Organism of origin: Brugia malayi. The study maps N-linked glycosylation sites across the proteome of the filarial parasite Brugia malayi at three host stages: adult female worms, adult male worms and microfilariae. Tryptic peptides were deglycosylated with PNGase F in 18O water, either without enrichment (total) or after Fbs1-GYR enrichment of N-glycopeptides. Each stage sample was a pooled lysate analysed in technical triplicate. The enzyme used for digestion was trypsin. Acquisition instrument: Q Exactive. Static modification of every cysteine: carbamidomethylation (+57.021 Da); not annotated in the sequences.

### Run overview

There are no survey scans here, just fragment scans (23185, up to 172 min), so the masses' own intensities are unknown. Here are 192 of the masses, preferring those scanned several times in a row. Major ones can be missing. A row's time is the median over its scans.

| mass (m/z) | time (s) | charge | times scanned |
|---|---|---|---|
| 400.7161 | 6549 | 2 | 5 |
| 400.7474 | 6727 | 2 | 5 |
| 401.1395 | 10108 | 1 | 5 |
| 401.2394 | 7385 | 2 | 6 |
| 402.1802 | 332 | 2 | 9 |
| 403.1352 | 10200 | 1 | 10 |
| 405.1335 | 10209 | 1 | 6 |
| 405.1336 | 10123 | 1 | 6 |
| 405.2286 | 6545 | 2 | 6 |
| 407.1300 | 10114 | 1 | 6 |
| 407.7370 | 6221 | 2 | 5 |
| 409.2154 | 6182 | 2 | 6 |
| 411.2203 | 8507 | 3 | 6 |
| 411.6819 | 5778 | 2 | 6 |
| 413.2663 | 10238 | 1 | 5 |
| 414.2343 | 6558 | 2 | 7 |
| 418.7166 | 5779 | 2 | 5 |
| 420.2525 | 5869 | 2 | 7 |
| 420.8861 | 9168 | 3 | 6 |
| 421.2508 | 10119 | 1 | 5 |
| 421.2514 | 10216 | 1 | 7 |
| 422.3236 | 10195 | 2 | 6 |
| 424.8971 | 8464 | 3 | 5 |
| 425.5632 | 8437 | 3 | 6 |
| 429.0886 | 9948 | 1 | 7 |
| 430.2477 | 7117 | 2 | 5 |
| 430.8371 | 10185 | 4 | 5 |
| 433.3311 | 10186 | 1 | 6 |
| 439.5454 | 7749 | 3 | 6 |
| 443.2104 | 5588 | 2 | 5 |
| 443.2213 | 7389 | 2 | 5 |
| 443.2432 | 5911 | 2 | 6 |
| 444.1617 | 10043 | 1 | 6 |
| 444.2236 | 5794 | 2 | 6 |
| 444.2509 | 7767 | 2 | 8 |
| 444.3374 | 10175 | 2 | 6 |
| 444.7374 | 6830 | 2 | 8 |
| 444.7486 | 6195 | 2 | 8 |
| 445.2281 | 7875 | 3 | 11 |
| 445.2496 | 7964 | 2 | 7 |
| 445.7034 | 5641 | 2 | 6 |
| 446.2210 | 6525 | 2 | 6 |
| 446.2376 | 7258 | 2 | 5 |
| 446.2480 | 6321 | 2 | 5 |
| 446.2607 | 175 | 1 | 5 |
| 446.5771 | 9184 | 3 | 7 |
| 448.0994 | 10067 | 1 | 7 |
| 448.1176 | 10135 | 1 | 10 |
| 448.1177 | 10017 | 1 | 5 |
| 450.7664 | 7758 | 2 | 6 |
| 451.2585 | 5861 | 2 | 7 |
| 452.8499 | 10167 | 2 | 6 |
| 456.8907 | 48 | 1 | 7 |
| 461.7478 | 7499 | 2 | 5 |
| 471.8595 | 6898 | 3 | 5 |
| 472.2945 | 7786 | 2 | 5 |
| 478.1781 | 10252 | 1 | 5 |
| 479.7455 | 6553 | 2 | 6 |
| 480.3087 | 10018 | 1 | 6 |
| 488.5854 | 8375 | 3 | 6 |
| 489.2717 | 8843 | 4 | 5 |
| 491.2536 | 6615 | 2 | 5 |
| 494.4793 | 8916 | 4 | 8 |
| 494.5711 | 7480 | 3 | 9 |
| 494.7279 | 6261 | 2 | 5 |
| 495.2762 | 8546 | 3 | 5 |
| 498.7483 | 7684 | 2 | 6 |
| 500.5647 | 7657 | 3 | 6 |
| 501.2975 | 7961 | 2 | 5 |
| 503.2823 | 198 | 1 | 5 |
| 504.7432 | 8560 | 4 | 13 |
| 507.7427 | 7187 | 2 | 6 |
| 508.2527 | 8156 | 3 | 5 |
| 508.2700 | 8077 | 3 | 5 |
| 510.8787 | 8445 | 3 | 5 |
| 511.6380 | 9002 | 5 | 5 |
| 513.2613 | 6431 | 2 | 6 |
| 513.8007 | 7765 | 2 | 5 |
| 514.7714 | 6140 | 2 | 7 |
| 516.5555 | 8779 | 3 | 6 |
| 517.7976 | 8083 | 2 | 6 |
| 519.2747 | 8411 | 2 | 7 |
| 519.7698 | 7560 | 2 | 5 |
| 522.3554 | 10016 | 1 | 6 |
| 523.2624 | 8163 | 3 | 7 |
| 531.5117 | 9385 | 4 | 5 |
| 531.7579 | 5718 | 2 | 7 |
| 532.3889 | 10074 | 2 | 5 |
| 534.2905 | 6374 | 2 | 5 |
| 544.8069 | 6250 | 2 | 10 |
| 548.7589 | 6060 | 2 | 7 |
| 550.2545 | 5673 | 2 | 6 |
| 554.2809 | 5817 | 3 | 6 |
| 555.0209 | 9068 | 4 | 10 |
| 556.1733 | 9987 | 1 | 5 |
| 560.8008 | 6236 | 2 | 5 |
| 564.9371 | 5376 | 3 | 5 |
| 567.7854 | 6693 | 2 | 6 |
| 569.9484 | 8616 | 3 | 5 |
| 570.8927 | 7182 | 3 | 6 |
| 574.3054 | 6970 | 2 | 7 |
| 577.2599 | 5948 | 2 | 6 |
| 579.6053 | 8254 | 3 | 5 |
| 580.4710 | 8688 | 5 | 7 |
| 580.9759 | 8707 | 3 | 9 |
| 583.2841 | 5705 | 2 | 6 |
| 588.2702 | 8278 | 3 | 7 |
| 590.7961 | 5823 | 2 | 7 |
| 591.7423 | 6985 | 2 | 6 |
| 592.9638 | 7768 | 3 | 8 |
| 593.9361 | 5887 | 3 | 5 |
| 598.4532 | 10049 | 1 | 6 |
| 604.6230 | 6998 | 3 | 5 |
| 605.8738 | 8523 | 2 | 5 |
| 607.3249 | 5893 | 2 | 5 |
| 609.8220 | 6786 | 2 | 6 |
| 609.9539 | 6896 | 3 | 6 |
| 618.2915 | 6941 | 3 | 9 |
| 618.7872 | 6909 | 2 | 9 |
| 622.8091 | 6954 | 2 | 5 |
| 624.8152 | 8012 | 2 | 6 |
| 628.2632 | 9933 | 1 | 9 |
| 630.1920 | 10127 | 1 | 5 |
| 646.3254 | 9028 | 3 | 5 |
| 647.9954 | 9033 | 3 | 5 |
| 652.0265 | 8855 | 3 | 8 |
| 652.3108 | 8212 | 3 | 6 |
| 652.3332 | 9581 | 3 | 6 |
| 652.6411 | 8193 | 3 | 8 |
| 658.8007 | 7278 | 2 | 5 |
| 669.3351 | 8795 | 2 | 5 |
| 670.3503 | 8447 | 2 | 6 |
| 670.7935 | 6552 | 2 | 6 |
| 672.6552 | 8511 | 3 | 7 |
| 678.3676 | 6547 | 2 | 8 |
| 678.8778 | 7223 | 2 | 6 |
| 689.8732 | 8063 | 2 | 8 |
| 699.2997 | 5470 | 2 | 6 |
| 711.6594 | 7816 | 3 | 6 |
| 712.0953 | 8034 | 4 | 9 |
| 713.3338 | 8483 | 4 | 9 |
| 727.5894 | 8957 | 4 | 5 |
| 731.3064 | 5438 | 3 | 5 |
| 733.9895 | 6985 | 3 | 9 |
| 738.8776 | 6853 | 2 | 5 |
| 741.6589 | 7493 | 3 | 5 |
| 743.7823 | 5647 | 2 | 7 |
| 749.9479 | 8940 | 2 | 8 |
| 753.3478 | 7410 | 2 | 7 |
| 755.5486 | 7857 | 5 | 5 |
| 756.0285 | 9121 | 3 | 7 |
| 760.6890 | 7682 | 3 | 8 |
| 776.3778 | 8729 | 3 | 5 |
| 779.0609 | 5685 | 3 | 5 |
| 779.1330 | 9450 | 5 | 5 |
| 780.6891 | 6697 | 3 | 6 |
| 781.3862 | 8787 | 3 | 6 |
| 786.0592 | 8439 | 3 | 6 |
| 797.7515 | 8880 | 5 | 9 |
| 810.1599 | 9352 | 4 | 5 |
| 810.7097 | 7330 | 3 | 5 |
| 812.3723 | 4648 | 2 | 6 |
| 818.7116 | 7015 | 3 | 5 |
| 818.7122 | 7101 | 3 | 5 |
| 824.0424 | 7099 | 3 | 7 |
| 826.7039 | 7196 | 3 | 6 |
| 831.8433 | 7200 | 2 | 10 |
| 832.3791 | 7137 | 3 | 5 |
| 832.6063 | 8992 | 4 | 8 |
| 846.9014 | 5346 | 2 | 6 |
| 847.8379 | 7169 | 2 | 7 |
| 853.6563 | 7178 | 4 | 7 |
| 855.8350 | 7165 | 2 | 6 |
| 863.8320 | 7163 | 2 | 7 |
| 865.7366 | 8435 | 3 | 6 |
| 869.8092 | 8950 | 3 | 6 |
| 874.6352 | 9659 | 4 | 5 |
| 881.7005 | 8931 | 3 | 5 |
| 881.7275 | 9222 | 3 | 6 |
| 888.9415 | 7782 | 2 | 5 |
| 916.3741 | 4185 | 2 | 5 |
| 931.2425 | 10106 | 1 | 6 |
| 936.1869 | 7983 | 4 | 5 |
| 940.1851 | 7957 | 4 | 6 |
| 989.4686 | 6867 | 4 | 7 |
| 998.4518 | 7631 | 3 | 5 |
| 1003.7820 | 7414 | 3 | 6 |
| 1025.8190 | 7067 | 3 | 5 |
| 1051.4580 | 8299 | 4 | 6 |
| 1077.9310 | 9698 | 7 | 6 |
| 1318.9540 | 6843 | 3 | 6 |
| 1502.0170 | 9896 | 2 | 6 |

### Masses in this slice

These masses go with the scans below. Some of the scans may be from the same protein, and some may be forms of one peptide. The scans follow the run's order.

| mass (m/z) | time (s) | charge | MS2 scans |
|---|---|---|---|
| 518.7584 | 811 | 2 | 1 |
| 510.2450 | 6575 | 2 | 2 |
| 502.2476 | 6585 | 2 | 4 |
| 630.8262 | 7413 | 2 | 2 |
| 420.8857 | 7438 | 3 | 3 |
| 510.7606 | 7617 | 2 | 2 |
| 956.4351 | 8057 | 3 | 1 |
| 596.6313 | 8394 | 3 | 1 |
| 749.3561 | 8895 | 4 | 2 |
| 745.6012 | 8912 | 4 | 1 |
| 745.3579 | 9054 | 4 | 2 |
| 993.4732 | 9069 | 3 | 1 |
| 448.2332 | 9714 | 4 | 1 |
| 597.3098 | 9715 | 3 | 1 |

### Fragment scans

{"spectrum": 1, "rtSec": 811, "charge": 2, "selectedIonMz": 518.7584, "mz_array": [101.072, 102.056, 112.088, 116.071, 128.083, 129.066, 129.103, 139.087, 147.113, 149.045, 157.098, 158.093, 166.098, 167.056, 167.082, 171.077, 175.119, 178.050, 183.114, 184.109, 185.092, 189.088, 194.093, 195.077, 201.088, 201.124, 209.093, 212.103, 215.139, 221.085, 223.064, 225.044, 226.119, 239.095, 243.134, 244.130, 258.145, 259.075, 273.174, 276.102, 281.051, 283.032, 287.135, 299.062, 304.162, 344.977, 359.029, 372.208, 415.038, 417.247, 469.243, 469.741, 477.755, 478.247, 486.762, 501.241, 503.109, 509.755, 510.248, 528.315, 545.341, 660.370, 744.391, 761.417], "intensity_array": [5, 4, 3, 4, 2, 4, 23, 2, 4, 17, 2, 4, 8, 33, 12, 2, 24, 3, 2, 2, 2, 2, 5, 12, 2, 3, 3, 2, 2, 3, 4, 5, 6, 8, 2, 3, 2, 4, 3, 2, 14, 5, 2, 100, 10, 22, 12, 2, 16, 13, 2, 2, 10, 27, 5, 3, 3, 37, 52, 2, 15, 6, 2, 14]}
Candidates:
* QM(ox)TDKLER: 0.99
Assignments: 101.072 a_1 | 102.056 Imm-E | 112.088 Imm-R-NH3 | 158.093 y_1-NH3 | 175.119 y_1 | 212.103 b_2-CH4SO | 259.075 b_2-NH3 | 273.174 y_4 2+ | 276.102 b_2 | 287.135 y_2-NH3 | 304.162 y_2 | 372.208 y_6-H2O 2+ | 417.247 y_3 | 486.762 precursor-CH4SO 2+ | 509.755 precursor-H2O 2+ | 510.248 precursor-NH3 2+ | 528.315 y_4-NH3 | 545.341 y_4 | 660.370 y_5 | 744.391 y_6-NH3 | 761.417 y_6

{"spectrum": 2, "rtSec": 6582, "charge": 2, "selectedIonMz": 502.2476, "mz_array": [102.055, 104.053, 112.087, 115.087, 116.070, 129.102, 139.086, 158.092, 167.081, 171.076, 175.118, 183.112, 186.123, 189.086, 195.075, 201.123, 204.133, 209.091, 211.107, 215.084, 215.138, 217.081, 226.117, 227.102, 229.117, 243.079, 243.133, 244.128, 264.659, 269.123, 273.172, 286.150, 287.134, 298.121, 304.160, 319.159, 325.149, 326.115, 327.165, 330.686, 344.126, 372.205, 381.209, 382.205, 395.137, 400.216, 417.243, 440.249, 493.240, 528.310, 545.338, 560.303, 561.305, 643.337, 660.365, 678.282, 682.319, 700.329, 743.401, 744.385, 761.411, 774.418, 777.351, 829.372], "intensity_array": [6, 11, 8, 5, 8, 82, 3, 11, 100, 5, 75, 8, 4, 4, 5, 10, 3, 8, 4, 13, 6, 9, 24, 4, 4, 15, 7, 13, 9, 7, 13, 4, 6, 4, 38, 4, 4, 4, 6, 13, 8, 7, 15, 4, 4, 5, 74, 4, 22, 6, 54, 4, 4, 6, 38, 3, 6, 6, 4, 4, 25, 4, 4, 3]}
Compared with scan 1, the neutral mass is about 33.02 Da lighter. The peaks in common include that scan's y_1, y_2, y_3, y_4, y_4 2+, y_5 and y_6. Moved by the same mass: scan 1's b_2 to 243.079.
Candidates:
* (pyro)-QMTDKLER: 0.99
Assignments: 102.055 Imm-E | 104.053 Imm-M | 112.087 Imm-R-NH3 | 158.092 y_1-NH3 | 175.118 y_1 | 189.086 int TD-CO | 215.084 a_2 | 215.138 int LE-CO | 217.081 int TD | 243.079 b_2 | 243.133 int LE | 244.128 int DK | 264.659 y_4-NH3 2+ | 273.172 y_4 2+ | 286.150 y_2-H2O | 287.134 y_2-NH3 | 304.160 y_2 | 326.115 b_3-H2O | 330.686 y_5 2+ | 344.126 b_3 | 372.205 y_6-H2O 2+ | 381.209 y_6 2+ | 400.216 y_3-NH3 | 417.243 y_3 | 493.240 precursor-H2O 2+ | 528.310 y_4-NH3 | 545.338 y_4 | 643.337 y_5-NH3 | 660.365 y_5 | 682.319 b_6-H2O | 700.329 b_6 | 743.401 y_6-H2O | 744.385 y_6-NH3 | 761.411 y_6 | 829.372 b_7

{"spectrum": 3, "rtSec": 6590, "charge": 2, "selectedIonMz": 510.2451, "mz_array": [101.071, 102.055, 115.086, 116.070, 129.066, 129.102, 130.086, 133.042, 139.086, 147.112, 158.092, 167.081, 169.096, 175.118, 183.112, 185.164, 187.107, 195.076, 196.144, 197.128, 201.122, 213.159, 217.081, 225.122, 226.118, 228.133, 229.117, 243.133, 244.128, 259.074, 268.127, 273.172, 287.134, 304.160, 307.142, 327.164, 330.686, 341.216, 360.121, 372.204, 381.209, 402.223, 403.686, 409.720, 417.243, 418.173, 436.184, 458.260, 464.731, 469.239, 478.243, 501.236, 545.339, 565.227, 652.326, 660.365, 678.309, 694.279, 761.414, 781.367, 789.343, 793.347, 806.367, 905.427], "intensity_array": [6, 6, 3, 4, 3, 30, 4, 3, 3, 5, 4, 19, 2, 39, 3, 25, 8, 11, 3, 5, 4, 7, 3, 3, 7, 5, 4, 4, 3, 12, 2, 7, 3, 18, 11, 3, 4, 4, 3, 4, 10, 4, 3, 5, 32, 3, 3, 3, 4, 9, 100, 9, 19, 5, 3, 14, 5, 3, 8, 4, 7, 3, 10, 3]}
Relative to scan 2, the neutral mass is about 16.00 Da heavier. Shared peaks include scan 2's y_2, y_3, y_4, y_4 2+, y_5, y_5 2+, y_6 and y_6 2+. Moved by the same mass: scan 2's b_2 to 259.074, b_3 to 360.121.
Candidates:
* (pyro)-QM(ox)TDKLER: 0.99
Assignments: 101.071 Imm-Q | 102.055 Imm-E | 158.092 y_1-NH3 | 175.118 y_1 | 195.076 b_2-CH4SO | 259.074 b_2 | 273.172 y_4 2+ | 287.134 y_2-NH3 | 304.160 y_2 | 330.686 y_5 2+ | 360.121 b_3 | 372.204 y_6-H2O 2+ | 381.209 y_6 2+ | 417.243 y_3 | 458.260 int TDKL | 478.243 precursor-CH4SO 2+ | 501.236 precursor-H2O 2+ | 545.339 y_4 | 652.326 b_6-CH4SO | 660.365 y_5 | 761.414 y_6 | 781.367 b_7-CH4SO
Further peaks fit a co-eluting peptide: IVQLEECK, 2+, precursor 509.77. Ions: 147.112 y_1 | 213.159 b_2 | 307.142 y_2 | 341.216 b_3 | 436.184 y_3 | 565.227 y_4 | 678.309 y_5 | 806.367 y_6

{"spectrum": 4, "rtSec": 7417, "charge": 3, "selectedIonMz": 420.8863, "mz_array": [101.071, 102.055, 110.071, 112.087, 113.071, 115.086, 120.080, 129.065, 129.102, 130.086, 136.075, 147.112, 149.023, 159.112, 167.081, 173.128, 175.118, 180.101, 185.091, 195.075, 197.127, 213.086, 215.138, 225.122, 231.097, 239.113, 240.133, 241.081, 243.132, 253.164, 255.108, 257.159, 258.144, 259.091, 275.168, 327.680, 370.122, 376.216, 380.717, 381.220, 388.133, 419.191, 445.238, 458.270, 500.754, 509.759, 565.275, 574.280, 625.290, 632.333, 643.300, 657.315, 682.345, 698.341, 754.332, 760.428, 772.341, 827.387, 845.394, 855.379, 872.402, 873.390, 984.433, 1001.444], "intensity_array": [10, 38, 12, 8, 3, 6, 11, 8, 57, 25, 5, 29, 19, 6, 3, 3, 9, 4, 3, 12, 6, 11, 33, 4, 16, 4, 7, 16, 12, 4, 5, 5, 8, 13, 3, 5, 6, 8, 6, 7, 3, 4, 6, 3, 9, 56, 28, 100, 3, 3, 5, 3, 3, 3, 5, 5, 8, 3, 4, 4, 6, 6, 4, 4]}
Candidates:
* IEEELRDTQK: 0.99
Assignments: 101.071 Imm-Q | 102.055 Imm-E | 112.087 Imm-R-NH3 | 129.102 y_1-H2O | 130.086 y_1-NH3 | 147.112 y_1 | 180.101 y_3-NH3 2+ | 215.138 a_2 | 225.122 b_2-H2O | 231.097 int EE-CO | 241.081 int EE-H2O | 243.132 b_2 | 257.159 y_2-H2O | 258.144 y_2-NH3 | 259.091 int EE | 275.168 y_2 | 370.122 int EEE-H2O | 376.216 y_3 | 380.717 y_6 2+ | 388.133 int EEE | 445.238 y_7 2+ | 500.754 y_8-H2O 2+ | 509.759 y_8 2+ | 565.275 y_9-H2O 2+ | 574.280 y_9 2+ | 760.428 y_6

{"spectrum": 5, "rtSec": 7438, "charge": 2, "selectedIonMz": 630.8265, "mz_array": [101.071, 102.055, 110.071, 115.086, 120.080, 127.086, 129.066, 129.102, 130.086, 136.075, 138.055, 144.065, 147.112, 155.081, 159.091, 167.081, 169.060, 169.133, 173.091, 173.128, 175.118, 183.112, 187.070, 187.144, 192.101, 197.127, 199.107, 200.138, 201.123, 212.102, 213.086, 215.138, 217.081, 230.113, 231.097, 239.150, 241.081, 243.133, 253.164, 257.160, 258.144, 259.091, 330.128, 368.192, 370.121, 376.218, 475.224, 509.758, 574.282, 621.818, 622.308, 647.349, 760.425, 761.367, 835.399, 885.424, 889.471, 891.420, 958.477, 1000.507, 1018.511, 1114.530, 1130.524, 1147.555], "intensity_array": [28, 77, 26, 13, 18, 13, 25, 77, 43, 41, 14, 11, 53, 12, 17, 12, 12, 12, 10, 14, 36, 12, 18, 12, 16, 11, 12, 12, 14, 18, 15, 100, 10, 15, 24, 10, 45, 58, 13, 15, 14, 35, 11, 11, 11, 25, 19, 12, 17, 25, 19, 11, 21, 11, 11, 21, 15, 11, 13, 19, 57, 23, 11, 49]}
Same neutral mass as scan 4, in a different charge state and at about the same time. Recurring here: scan 4's b_2, y_1, y_3, y_6, y_8 2+ and y_9 2+.
Candidates:
* IEEELRDTQK: 0.99
Assignments: 101.071 Imm-Q | 102.055 Imm-E | 129.102 y_1-H2O | 130.086 y_1-NH3 | 147.112 y_1 | 212.102 int TQ-H2O | 215.138 a_2 | 217.081 int DT | 230.113 int TQ | 231.097 int EE-CO | 241.081 int EE-H2O | 243.133 b_2 | 257.160 y_2-H2O | 258.144 y_2-NH3 | 259.091 int EE | 376.218 y_3 | 509.758 y_8 2+ | 574.282 y_9 2+ | 621.818 precursor-H2O 2+ | 622.308 precursor-NH3 2+ | 647.349 y_5 | 760.425 y_6 | 885.424 b_7 | 889.471 y_7 | 1000.507 y_8-H2O | 1018.511 y_8 | 1114.530 b_9 | 1130.524 y_9-NH3 | 1147.555 y_9

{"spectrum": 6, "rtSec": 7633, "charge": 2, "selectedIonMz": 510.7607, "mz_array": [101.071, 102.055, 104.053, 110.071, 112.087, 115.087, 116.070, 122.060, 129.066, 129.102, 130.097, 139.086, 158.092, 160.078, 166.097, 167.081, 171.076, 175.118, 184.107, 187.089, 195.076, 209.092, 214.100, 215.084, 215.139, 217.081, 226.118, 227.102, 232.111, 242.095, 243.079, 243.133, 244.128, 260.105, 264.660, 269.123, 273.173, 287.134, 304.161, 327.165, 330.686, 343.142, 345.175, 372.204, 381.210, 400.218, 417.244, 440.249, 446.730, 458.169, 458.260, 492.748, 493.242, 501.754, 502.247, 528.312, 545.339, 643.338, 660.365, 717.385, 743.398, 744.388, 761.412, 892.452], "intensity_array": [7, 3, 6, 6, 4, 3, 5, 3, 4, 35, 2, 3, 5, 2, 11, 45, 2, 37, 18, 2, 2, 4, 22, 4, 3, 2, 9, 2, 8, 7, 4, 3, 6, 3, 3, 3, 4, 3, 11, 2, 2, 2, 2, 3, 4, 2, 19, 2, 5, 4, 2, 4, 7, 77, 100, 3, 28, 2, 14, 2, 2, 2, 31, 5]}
Compared with scan 1, this peptide measures about 16.00 Da lighter. Recurring here: that scan's y_1, y_2, y_3, y_4, y_4 2+, y_5 and y_6. Shifted by that mass: scan 1's b_2 to 260.105.
Candidates:
* QMTDKLER: 0.99
Assignments: 101.071 a_1 | 102.055 Imm-E | 104.053 Imm-M | 112.087 Imm-R-NH3 | 158.092 y_1-NH3 | 175.118 y_1 | 215.139 int LE-CO | 217.081 int TD | 232.111 a_2 | 242.095 b_2-H2O | 243.079 b_2-NH3 | 243.133 int LE | 244.128 int DK | 260.105 b_2 | 264.660 y_4-NH3 2+ | 273.173 y_4 2+ | 287.134 y_2-NH3 | 304.161 y_2 | 327.165 int TDK-H2O | 330.686 y_5 2+ | 343.142 b_3-H2O | 345.175 int TDK | 372.204 y_6-H2O 2+ | 381.210 y_6 2+ | 400.218 y_3-NH3 | 417.244 y_3 | 446.730 y_7 2+ | 458.169 b_4-H2O | 458.260 int TDKL | 501.754 precursor-H2O 2+ | 502.247 precursor-NH3 2+ | 528.312 y_4-NH3 | 545.339 y_4 | 643.338 y_5-NH3 | 660.365 y_5 | 743.398 y_6-H2O | 744.388 y_6-NH3 | 761.412 y_6 | 892.452 y_7

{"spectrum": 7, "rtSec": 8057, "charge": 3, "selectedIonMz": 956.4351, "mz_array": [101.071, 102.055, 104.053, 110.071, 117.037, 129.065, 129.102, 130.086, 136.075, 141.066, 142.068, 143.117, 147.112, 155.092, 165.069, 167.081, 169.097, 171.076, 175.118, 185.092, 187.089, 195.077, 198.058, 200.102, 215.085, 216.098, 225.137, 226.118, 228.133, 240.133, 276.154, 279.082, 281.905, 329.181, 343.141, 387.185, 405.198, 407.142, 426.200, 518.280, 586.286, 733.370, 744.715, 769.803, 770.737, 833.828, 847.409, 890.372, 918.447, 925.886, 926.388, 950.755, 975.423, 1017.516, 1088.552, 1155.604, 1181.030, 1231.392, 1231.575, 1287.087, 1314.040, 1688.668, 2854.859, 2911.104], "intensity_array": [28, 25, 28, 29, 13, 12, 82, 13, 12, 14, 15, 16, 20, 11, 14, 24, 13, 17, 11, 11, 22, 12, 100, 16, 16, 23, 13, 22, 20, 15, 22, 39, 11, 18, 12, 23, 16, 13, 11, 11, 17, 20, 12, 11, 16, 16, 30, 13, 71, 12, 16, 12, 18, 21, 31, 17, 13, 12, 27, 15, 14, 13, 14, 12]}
Candidates:
* MM(ox)QTEN(deam)DLDKAQEDLAVANTNLEEK: 0.50
* M(ox)MQTEN(deam)DLDKAQEDLAVANTNLEEK: 0.40
* M(ox)MQTENDLDKAQ(deam)EDLAVANTNLEEK: 0.05
The site of the modification is ambiguous.
Assignments for the leading candidate: 101.071 Imm-Q | 102.055 Imm-E | 104.053 Imm-M | 129.102 y_1-H2O | 130.086 y_1-NH3 | 147.112 y_1 | 215.085 b_2-CH4SO | 276.154 y_2 | 279.082 b_2 | 329.181 int TNL | 343.141 b_3-CH4SO | 387.185 y_3-H2O | 405.198 y_3 | 407.142 b_3 | 518.280 y_4 | 733.370 y_6 | 833.828 b_14 2+ | 847.409 y_7 | 890.372 b_15 2+ | 918.447 y_8 | 925.886 b_16 2+ | 926.388 b_16 2+ isotope | 950.755 precursor-NH3 3+ | 975.423 b_17 2+ | 1017.516 y_9 | 1088.552 y_10

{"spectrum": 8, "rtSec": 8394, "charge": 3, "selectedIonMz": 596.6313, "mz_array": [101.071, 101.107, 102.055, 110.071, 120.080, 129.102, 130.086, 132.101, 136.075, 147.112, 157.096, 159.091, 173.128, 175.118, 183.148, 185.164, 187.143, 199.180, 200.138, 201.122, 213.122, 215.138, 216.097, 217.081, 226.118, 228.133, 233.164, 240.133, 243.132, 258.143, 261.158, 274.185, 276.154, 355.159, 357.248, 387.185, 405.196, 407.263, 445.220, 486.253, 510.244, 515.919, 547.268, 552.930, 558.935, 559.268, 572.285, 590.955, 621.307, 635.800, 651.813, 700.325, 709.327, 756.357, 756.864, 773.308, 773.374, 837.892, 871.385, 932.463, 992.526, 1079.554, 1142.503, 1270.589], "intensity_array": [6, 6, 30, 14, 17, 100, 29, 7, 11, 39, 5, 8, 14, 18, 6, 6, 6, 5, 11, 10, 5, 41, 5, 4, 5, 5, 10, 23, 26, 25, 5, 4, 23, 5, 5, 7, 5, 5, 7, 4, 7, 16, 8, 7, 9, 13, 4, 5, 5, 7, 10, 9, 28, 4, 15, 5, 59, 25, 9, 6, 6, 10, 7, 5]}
Candidates:
* IEKDNALDRADAAEEK: 0.99
Assignments: 101.107 Imm-K | 102.055 Imm-E | 129.102 y_1-H2O | 130.086 y_1-NH3 | 147.112 y_1 | 215.138 a_2 | 243.132 b_2 | 258.143 y_2-H2O | 276.154 y_2 | 387.185 y_3-H2O | 405.196 y_3 | 445.220 y_8 2+ | 486.253 b_4 | 515.919 y_14 3+ | 547.268 y_5 | 558.935 y_15 3+ | 559.268 y_15 3+ isotope | 590.955 precursor-NH3 3+ | 621.307 b_11 2+ | 651.813 y_12 2+ | 700.325 y_13-H2O 2+ | 709.327 y_13 2+ | 756.864 b_14 2+ | 773.374 y_14 2+ | 837.892 y_15 2+

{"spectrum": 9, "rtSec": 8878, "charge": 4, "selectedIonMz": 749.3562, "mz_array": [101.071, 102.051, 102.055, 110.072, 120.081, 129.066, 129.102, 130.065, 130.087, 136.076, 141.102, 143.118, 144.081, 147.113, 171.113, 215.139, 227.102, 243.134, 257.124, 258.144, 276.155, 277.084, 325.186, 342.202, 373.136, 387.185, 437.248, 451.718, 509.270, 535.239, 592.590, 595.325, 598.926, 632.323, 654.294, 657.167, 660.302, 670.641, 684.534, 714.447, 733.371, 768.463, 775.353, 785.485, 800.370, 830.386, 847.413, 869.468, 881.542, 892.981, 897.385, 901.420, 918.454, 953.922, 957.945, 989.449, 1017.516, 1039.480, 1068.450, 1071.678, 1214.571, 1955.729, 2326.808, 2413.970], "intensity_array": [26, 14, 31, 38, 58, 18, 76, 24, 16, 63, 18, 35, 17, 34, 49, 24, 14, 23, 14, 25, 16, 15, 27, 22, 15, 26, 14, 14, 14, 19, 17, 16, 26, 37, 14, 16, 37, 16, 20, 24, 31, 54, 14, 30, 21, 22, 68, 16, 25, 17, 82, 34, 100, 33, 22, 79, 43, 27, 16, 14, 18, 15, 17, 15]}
Candidates:
* KMM(ox)QTENDLDKAQEDLAVANTNLEEK: 0.50
* KM(ox)MQTENDLDKAQEDLAVANTNLEEK: 0.40
The site of the modification is ambiguous.
Assignments for the leading candidate: 101.071 Imm-Q | 102.055 Imm-E | 129.102 y_1-H2O | 130.087 y_1-NH3 | 147.113 y_1 | 258.144 y_2-H2O | 276.155 y_2 | 373.136 int QED | 387.185 y_3-H2O | 509.270 y_9 2+ | 535.239 b_4 | 632.323 y_5 | 733.371 y_6 | 775.353 b_13 2+ | 830.386 y_7-NH3 | 847.413 y_7 | 897.385 b_15 2+ | 901.420 y_8-NH3 | 918.454 y_8 | 953.922 b_16 2+ | 989.449 b_17 2+ | 1017.516 y_9

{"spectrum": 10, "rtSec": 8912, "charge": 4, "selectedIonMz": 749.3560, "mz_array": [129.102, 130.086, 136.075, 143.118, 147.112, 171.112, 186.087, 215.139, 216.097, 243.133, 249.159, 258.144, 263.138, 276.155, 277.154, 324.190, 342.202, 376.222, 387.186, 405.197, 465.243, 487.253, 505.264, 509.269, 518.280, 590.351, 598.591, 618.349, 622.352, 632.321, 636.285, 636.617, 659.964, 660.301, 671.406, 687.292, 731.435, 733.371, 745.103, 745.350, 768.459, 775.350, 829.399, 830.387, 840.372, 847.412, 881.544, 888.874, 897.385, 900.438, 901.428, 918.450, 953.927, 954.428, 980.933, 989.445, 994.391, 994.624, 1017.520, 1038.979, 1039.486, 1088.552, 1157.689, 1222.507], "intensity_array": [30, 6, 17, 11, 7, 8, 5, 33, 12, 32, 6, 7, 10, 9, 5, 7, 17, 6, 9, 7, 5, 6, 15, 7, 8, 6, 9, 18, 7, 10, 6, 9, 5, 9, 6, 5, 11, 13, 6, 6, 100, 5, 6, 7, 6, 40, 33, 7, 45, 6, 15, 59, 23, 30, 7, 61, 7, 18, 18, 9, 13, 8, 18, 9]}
Candidates:
* KMM(ox)QTENDLDKAQEDLAVANTNLEEK: 0.55
* KM(ox)MQTENDLDKAQEDLAVANTNLEEK: 0.40
The site of the modification is ambiguous.
Assignments for the leading candidate: 129.102 y_1-H2O | 130.086 y_1-NH3 | 143.118 int AV-CO | 147.112 y_1 | 171.112 int AV | 186.087 int AN | 216.097 int NT | 258.144 y_2-H2O | 276.155 y_2 | 387.186 y_3-H2O | 405.197 y_3 | 518.280 y_4 | 598.591 b_15 3+ | 632.321 y_5 | 636.285 b_5 | 659.964 b_17 3+ | 660.301 b_17 3+ isotope | 733.371 y_6 | 745.103 precursor-NH3 4+ | 745.350 precursor-NH3 4+ isotope | 775.350 b_13 2+ | 829.399 y_7-H2O | 830.387 y_7-NH3 | 847.412 y_7 | 888.874 b_15-NH3 2+ | 897.385 b_15 2+ | 900.438 y_8-H2O | 901.428 y_8-NH3 | 918.450 y_8 | 953.927 b_16 2+ | 954.428 b_16 2+ isotope | 980.933 b_17-NH3 2+ | 989.445 b_17 2+ | 994.391 b_8 | 1017.520 y_9 | 1038.979 b_18 2+ | 1039.486 b_18 2+ isotope | 1088.552 y_10 | 1222.507 b_10
Further peaks fit a co-eluting peptide: EIVYIIPPNTVLK, 2+, precursor 749.95. Ions: 243.133 b_2 | 342.202 b_3 | 505.264 b_4 | 618.349 b_5 | 671.406 y_6 | 731.435 b_6 | 768.459 y_7 | 881.544 y_8 | 994.624 y_9 | 1157.689 y_10

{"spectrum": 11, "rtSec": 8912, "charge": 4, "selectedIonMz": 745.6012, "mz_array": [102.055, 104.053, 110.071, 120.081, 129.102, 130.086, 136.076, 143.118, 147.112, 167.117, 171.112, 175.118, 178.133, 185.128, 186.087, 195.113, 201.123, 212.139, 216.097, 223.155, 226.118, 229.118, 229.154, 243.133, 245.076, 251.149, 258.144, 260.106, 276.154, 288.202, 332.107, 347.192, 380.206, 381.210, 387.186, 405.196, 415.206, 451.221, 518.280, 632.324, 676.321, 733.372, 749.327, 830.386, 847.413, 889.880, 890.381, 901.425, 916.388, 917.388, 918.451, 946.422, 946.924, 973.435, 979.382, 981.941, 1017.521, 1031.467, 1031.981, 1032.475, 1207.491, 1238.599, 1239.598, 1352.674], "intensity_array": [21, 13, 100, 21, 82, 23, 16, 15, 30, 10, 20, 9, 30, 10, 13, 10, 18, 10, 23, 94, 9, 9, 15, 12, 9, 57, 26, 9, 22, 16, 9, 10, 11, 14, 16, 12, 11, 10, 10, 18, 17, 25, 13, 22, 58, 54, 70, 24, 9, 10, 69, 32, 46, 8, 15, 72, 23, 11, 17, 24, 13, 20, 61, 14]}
Candidates:
* KMMQTEN(deam)DLDKAQEDLAVANTNLEEK: 0.95
Assignments: 102.055 Imm-E | 104.053 Imm-M | 129.102 y_1-H2O | 130.086 y_1-NH3 | 147.112 y_1 | 258.144 y_2-H2O | 276.154 y_2 | 387.186 y_3-H2O | 405.196 y_3 | 415.206 y_7-H2O 2+ | 518.280 y_4 | 632.324 y_5 | 733.372 y_6 | 749.327 b_6 | 830.386 y_7-NH3 | 847.413 y_7 | 889.880 b_15 2+ | 890.381 b_15 2+ isotope | 901.425 y_8-NH3 | 918.451 y_8 | 946.422 b_16 2+ | 946.924 b_16 2+ isotope | 973.435 b_17-NH3 2+ | 979.382 b_8 | 981.941 b_17 2+ | 1017.521 y_9 | 1031.467 b_18 2+ | 1207.491 b_10

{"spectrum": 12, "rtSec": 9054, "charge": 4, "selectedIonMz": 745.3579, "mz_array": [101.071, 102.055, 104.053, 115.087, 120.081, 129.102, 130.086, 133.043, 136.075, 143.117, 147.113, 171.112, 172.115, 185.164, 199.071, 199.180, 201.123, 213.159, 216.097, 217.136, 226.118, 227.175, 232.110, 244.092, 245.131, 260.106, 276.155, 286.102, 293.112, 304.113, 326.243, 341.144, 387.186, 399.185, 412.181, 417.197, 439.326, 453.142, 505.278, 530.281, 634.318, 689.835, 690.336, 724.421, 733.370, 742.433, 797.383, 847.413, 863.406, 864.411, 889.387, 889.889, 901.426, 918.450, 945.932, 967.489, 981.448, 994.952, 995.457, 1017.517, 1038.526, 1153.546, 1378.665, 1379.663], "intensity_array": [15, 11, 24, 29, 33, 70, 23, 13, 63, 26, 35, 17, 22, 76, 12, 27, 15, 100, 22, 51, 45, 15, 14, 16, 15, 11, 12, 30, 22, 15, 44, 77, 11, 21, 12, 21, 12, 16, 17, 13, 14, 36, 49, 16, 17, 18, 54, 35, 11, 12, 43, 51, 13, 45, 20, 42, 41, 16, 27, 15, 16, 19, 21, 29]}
Relative to scan 11, this peptide measures about 0.97 Da lighter. Shared peaks include that scan's y_1, y_2, y_6, y_7, y_8 and y_9. Moved by the same mass, divided by the ion's charge: that scan's b_15 2+ to 889.387, b_16 2+ to 945.932, b_17 2+ to 981.448.
Candidates:
* KMMQTENDLDKAQEDLAVANTNLEEK: 0.90
Assignments: 101.071 Imm-Q | 102.055 Imm-E | 104.053 Imm-M | 129.102 y_1-H2O | 130.086 y_1-NH3 | 147.113 y_1 | 276.155 y_2 | 387.186 y_3-H2O | 733.370 y_6 | 847.413 y_7 | 863.406 y_23 3+ | 889.387 b_15 2+ | 889.889 b_15 2+ isotope | 901.426 y_8-NH3 | 918.450 y_8 | 945.932 b_16 2+ | 981.448 b_17 2+ | 1017.517 y_9
Further peaks fit a co-eluting peptide: VLIISDTLPQDAGIYECVVK, 3+, precursor 745.06. Ions: 213.159 b_2 | 326.243 b_3 | 439.326 b_4 | 505.278 y_4 | 634.318 y_5 | 742.433 b_7 | 797.383 y_6 | 967.489 y_8 | 1038.526 y_9 | 1153.546 y_10 | 1378.665 y_12

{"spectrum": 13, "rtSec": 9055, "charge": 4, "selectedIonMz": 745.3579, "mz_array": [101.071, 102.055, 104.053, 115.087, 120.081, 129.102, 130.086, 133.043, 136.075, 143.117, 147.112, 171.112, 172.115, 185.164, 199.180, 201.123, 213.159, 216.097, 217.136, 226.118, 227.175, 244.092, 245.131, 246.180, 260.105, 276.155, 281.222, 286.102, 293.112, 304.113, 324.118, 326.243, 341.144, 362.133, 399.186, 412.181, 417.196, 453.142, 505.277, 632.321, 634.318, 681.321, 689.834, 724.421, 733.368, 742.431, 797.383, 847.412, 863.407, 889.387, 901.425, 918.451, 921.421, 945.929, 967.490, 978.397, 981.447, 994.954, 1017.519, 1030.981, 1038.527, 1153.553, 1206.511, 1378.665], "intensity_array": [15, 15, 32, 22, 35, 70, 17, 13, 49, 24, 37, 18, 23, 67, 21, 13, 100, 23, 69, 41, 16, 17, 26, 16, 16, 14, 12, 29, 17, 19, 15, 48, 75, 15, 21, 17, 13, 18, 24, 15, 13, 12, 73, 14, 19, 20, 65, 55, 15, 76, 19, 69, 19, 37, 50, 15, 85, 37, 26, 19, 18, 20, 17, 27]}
Same precursor as scan 12 and at about the same time. The peaks in common include that scan's b_17 2+, y_1, y_2, y_6, y_7, y_8, y_9 and y_23 3+.
Candidates:
* KMMQTENDLDKAQEDLAVANTNLEEK: 0.90
Assignments: 101.071 Imm-Q | 102.055 Imm-E | 104.053 Imm-M | 129.102 y_1-H2O | 130.086 y_1-NH3 | 147.112 y_1 | 276.155 y_2 | 632.321 y_5 | 733.368 y_6 | 847.412 y_7 | 863.407 y_23 3+ | 889.387 b_15 2+ | 901.425 y_8-NH3 | 918.451 y_8 | 945.929 b_16 2+ | 978.397 b_8 | 981.447 b_17 2+ | 1017.519 y_9 | 1030.981 b_18 2+ | 1206.511 b_10
Further peaks fit a co-eluting peptide: VLIISDTLPQDAGIYECVVK, 3+, precursor 745.06. Ions: 213.159 b_2 | 246.180 y_2 | 326.243 b_3 | 505.277 y_4 | 634.318 y_5 | 742.431 b_7 | 797.383 y_6 | 967.490 y_8 | 1038.527 y_9 | 1153.553 y_10 | 1378.665 y_12

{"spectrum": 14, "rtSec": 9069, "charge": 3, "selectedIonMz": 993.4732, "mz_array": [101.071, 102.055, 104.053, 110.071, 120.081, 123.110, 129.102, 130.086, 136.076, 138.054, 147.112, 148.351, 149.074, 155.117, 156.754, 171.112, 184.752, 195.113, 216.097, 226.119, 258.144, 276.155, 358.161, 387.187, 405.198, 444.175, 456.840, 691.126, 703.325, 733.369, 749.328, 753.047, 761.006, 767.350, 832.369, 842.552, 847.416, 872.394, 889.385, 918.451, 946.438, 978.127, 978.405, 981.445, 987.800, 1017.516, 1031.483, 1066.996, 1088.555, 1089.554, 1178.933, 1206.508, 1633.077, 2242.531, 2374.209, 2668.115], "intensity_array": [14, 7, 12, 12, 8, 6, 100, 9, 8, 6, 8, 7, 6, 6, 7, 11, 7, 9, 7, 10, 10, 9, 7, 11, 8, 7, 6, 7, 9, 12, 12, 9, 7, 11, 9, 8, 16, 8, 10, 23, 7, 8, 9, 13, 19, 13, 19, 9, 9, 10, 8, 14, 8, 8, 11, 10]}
Same neutral mass as scan 12, in a different charge state and at about the same time. Shared peaks include scan 12's b_15 2+, b_17 2+, y_1, y_2, y_6, y_7, y_8 and y_9.
Candidates:
* KMMQTENDLDKAQEDLAVANTNLEEK: 0.99
Assignments: 101.071 Imm-Q | 102.055 Imm-E | 104.053 Imm-M | 129.102 y_1-H2O | 130.086 y_1-NH3 | 147.112 y_1 | 258.144 y_2-H2O | 276.155 y_2 | 358.161 int EDL | 387.187 y_3-H2O | 405.198 y_3 | 703.325 b_12 2+ | 733.369 y_6 | 749.328 b_6 | 767.350 b_13 2+ | 847.416 y_7 | 889.385 b_15 2+ | 918.451 y_8 | 978.405 b_8 | 981.445 b_17 2+ | 987.800 precursor-NH3 3+ | 1017.516 y_9 | 1088.555 y_10 | 1089.554 y_10 isotope | 1206.508 b_10

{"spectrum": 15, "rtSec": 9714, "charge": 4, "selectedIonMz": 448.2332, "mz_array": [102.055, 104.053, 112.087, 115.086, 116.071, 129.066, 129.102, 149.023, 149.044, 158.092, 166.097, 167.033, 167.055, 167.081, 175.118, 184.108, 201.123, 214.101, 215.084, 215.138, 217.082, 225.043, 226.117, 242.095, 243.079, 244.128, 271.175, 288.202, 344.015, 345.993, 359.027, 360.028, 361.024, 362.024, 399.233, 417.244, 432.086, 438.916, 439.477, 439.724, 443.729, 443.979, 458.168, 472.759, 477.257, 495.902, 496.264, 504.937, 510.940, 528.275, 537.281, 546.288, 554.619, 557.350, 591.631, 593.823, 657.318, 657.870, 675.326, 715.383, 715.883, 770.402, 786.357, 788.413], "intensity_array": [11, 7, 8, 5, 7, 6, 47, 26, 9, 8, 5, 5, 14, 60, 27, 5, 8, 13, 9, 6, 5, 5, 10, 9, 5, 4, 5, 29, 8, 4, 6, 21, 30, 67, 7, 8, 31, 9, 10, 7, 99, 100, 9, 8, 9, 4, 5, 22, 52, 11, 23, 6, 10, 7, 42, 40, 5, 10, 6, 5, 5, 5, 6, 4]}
Compared with scan 6, the neutral mass is about 769.40 Da heavier. Recurring here: scan 6's y_1. Shifted by that mass, divided by the ion's charge: that scan's y_4 2+ to 657.870 (y_10 2+ here), y_5 2+ to 715.383 (y_11 2+ here).
Candidates:
* QMTDKLERIEEELR: 0.99
Assignments: 102.055 Imm-E | 104.053 Imm-M | 112.087 Imm-R-NH3 | 158.092 y_1-NH3 | 175.118 y_1 | 217.082 int TD | 242.095 b_2-H2O | 243.079 b_2-NH3 | 244.128 int DK | 271.175 y_2-NH3 | 288.202 y_2 | 399.233 y_3-H2O | 417.244 y_3 | 438.916 y_10 3+ | 443.729 precursor-H2O 4+ | 443.979 precursor-NH3 4+ | 458.168 b_4-H2O | 472.759 y_7 2+ | 477.257 y_11 3+ | 510.940 y_12 3+ | 528.275 y_4-H2O | 537.281 y_8 2+ | 546.288 y_4 | 554.619 y_13 3+ | 593.823 y_9 2+ | 657.318 y_5-H2O | 657.870 y_10 2+ | 675.326 y_5 | 715.383 y_11 2+ | 715.883 y_11 2+ isotope | 770.402 y_6-H2O | 788.413 y_6

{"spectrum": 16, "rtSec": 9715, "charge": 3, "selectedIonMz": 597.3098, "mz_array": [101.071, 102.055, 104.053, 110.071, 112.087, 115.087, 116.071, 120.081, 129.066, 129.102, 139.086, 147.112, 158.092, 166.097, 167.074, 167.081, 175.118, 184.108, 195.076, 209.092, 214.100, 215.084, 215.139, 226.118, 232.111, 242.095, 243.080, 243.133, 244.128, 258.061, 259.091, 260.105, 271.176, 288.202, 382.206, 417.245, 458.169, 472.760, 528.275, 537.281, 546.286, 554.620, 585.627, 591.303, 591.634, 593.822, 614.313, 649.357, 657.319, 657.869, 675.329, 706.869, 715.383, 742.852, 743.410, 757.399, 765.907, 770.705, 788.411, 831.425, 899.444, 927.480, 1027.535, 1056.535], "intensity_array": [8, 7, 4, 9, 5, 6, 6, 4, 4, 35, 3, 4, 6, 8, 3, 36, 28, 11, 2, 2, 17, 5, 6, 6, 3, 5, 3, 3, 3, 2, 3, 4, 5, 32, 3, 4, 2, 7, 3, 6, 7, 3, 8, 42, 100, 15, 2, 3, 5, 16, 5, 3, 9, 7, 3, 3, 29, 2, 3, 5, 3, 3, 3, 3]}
The same neutral mass as scan 15, in a different charge state and at about the same time. Shared peaks include scan 15's y_5, y_6, y_7 2+, y_8 2+, y_9 2+, y_10 2+, y_11 2+ and y_13 3+.
Candidates:
* QMTDKLERIEEELR: 0.99
Assignments: 101.071 a_1 | 102.055 Imm-E | 104.053 Imm-M | 112.087 Imm-R-NH3 | 158.092 y_1-NH3 | 175.118 y_1 | 215.139 int LE-CO | 232.111 a_2 | 242.095 b_2-H2O | 243.080 b_2-NH3 | 243.133 int LE | 244.128 int DK | 259.091 int EE | 260.105 b_2 | 271.176 y_2-NH3 | 288.202 y_2 | 417.245 y_3 | 458.169 b_4-H2O | 472.760 y_7 2+ | 528.275 y_4-H2O | 537.281 y_8 2+ | 546.286 y_4 | 554.620 y_13 3+ | 591.303 precursor-H2O 3+ | 591.634 precursor-NH3 3+ | 593.822 y_9 2+ | 649.357 y_10-NH3 2+ | 657.319 y_5-H2O | 657.869 y_10 2+ | 675.329 y_5 | 706.869 y_11-NH3 2+ | 715.383 y_11 2+ | 742.852 b_12-H2O 2+ | 757.399 y_12-NH3 2+ | 765.907 y_12 2+ | 788.411 y_6 | 831.425 y_13 2+ | 927.480 y_7-NH3 | 1056.535 y_8-NH3

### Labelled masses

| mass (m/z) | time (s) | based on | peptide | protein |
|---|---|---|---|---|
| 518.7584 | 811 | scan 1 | QM(ox)TDKLER | Bma-lev-11 |
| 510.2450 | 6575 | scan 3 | (pyro)-QM(ox)TDKLER | Bma-lev-11 |
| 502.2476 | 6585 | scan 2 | (pyro)-QMTDKLER | Bma-lev-11 |
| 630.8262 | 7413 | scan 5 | IEEELRDTQK | Bma-lev-11 |
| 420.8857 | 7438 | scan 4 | IEEELRDTQK | Bma-lev-11 |
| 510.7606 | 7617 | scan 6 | QMTDKLER | Bma-lev-11 |
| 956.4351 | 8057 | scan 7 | MM(ox)QTEN(deam)DLDKAQEDLAVANTNLEEK (site uncertain) | Bma-lev-11 |
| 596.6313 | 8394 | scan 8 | IEKDNALDRADAAEEK | Bma-lev-11 |
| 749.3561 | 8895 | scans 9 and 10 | KMM(ox)QTENDLDKAQEDLAVANTNLEEK (site uncertain) | Bma-lev-11 |
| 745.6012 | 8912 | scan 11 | KMMQTEN(deam)DLDKAQEDLAVANTNLEEK | Bma-lev-11 |
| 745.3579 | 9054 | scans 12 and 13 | KMMQTENDLDKAQEDLAVANTNLEEK | Bma-lev-11 |
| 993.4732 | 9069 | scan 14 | KMMQTENDLDKAQEDLAVANTNLEEK | Bma-lev-11 |
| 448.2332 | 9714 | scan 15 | QMTDKLERIEEELR | Bma-lev-11 |
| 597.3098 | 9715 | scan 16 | QMTDKLERIEEELR | Bma-lev-11 |

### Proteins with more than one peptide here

- Scans 1, 2, 3, 4, 5, 6, 7, 8, 9, 10, 11, 12, 13, 14, 15 and 16: 6 peptides of Tropomyosin (Bma-lev-11, A0A4E9FPA0). These scans cover residues 13-28 and 31-74 of its 103 residues.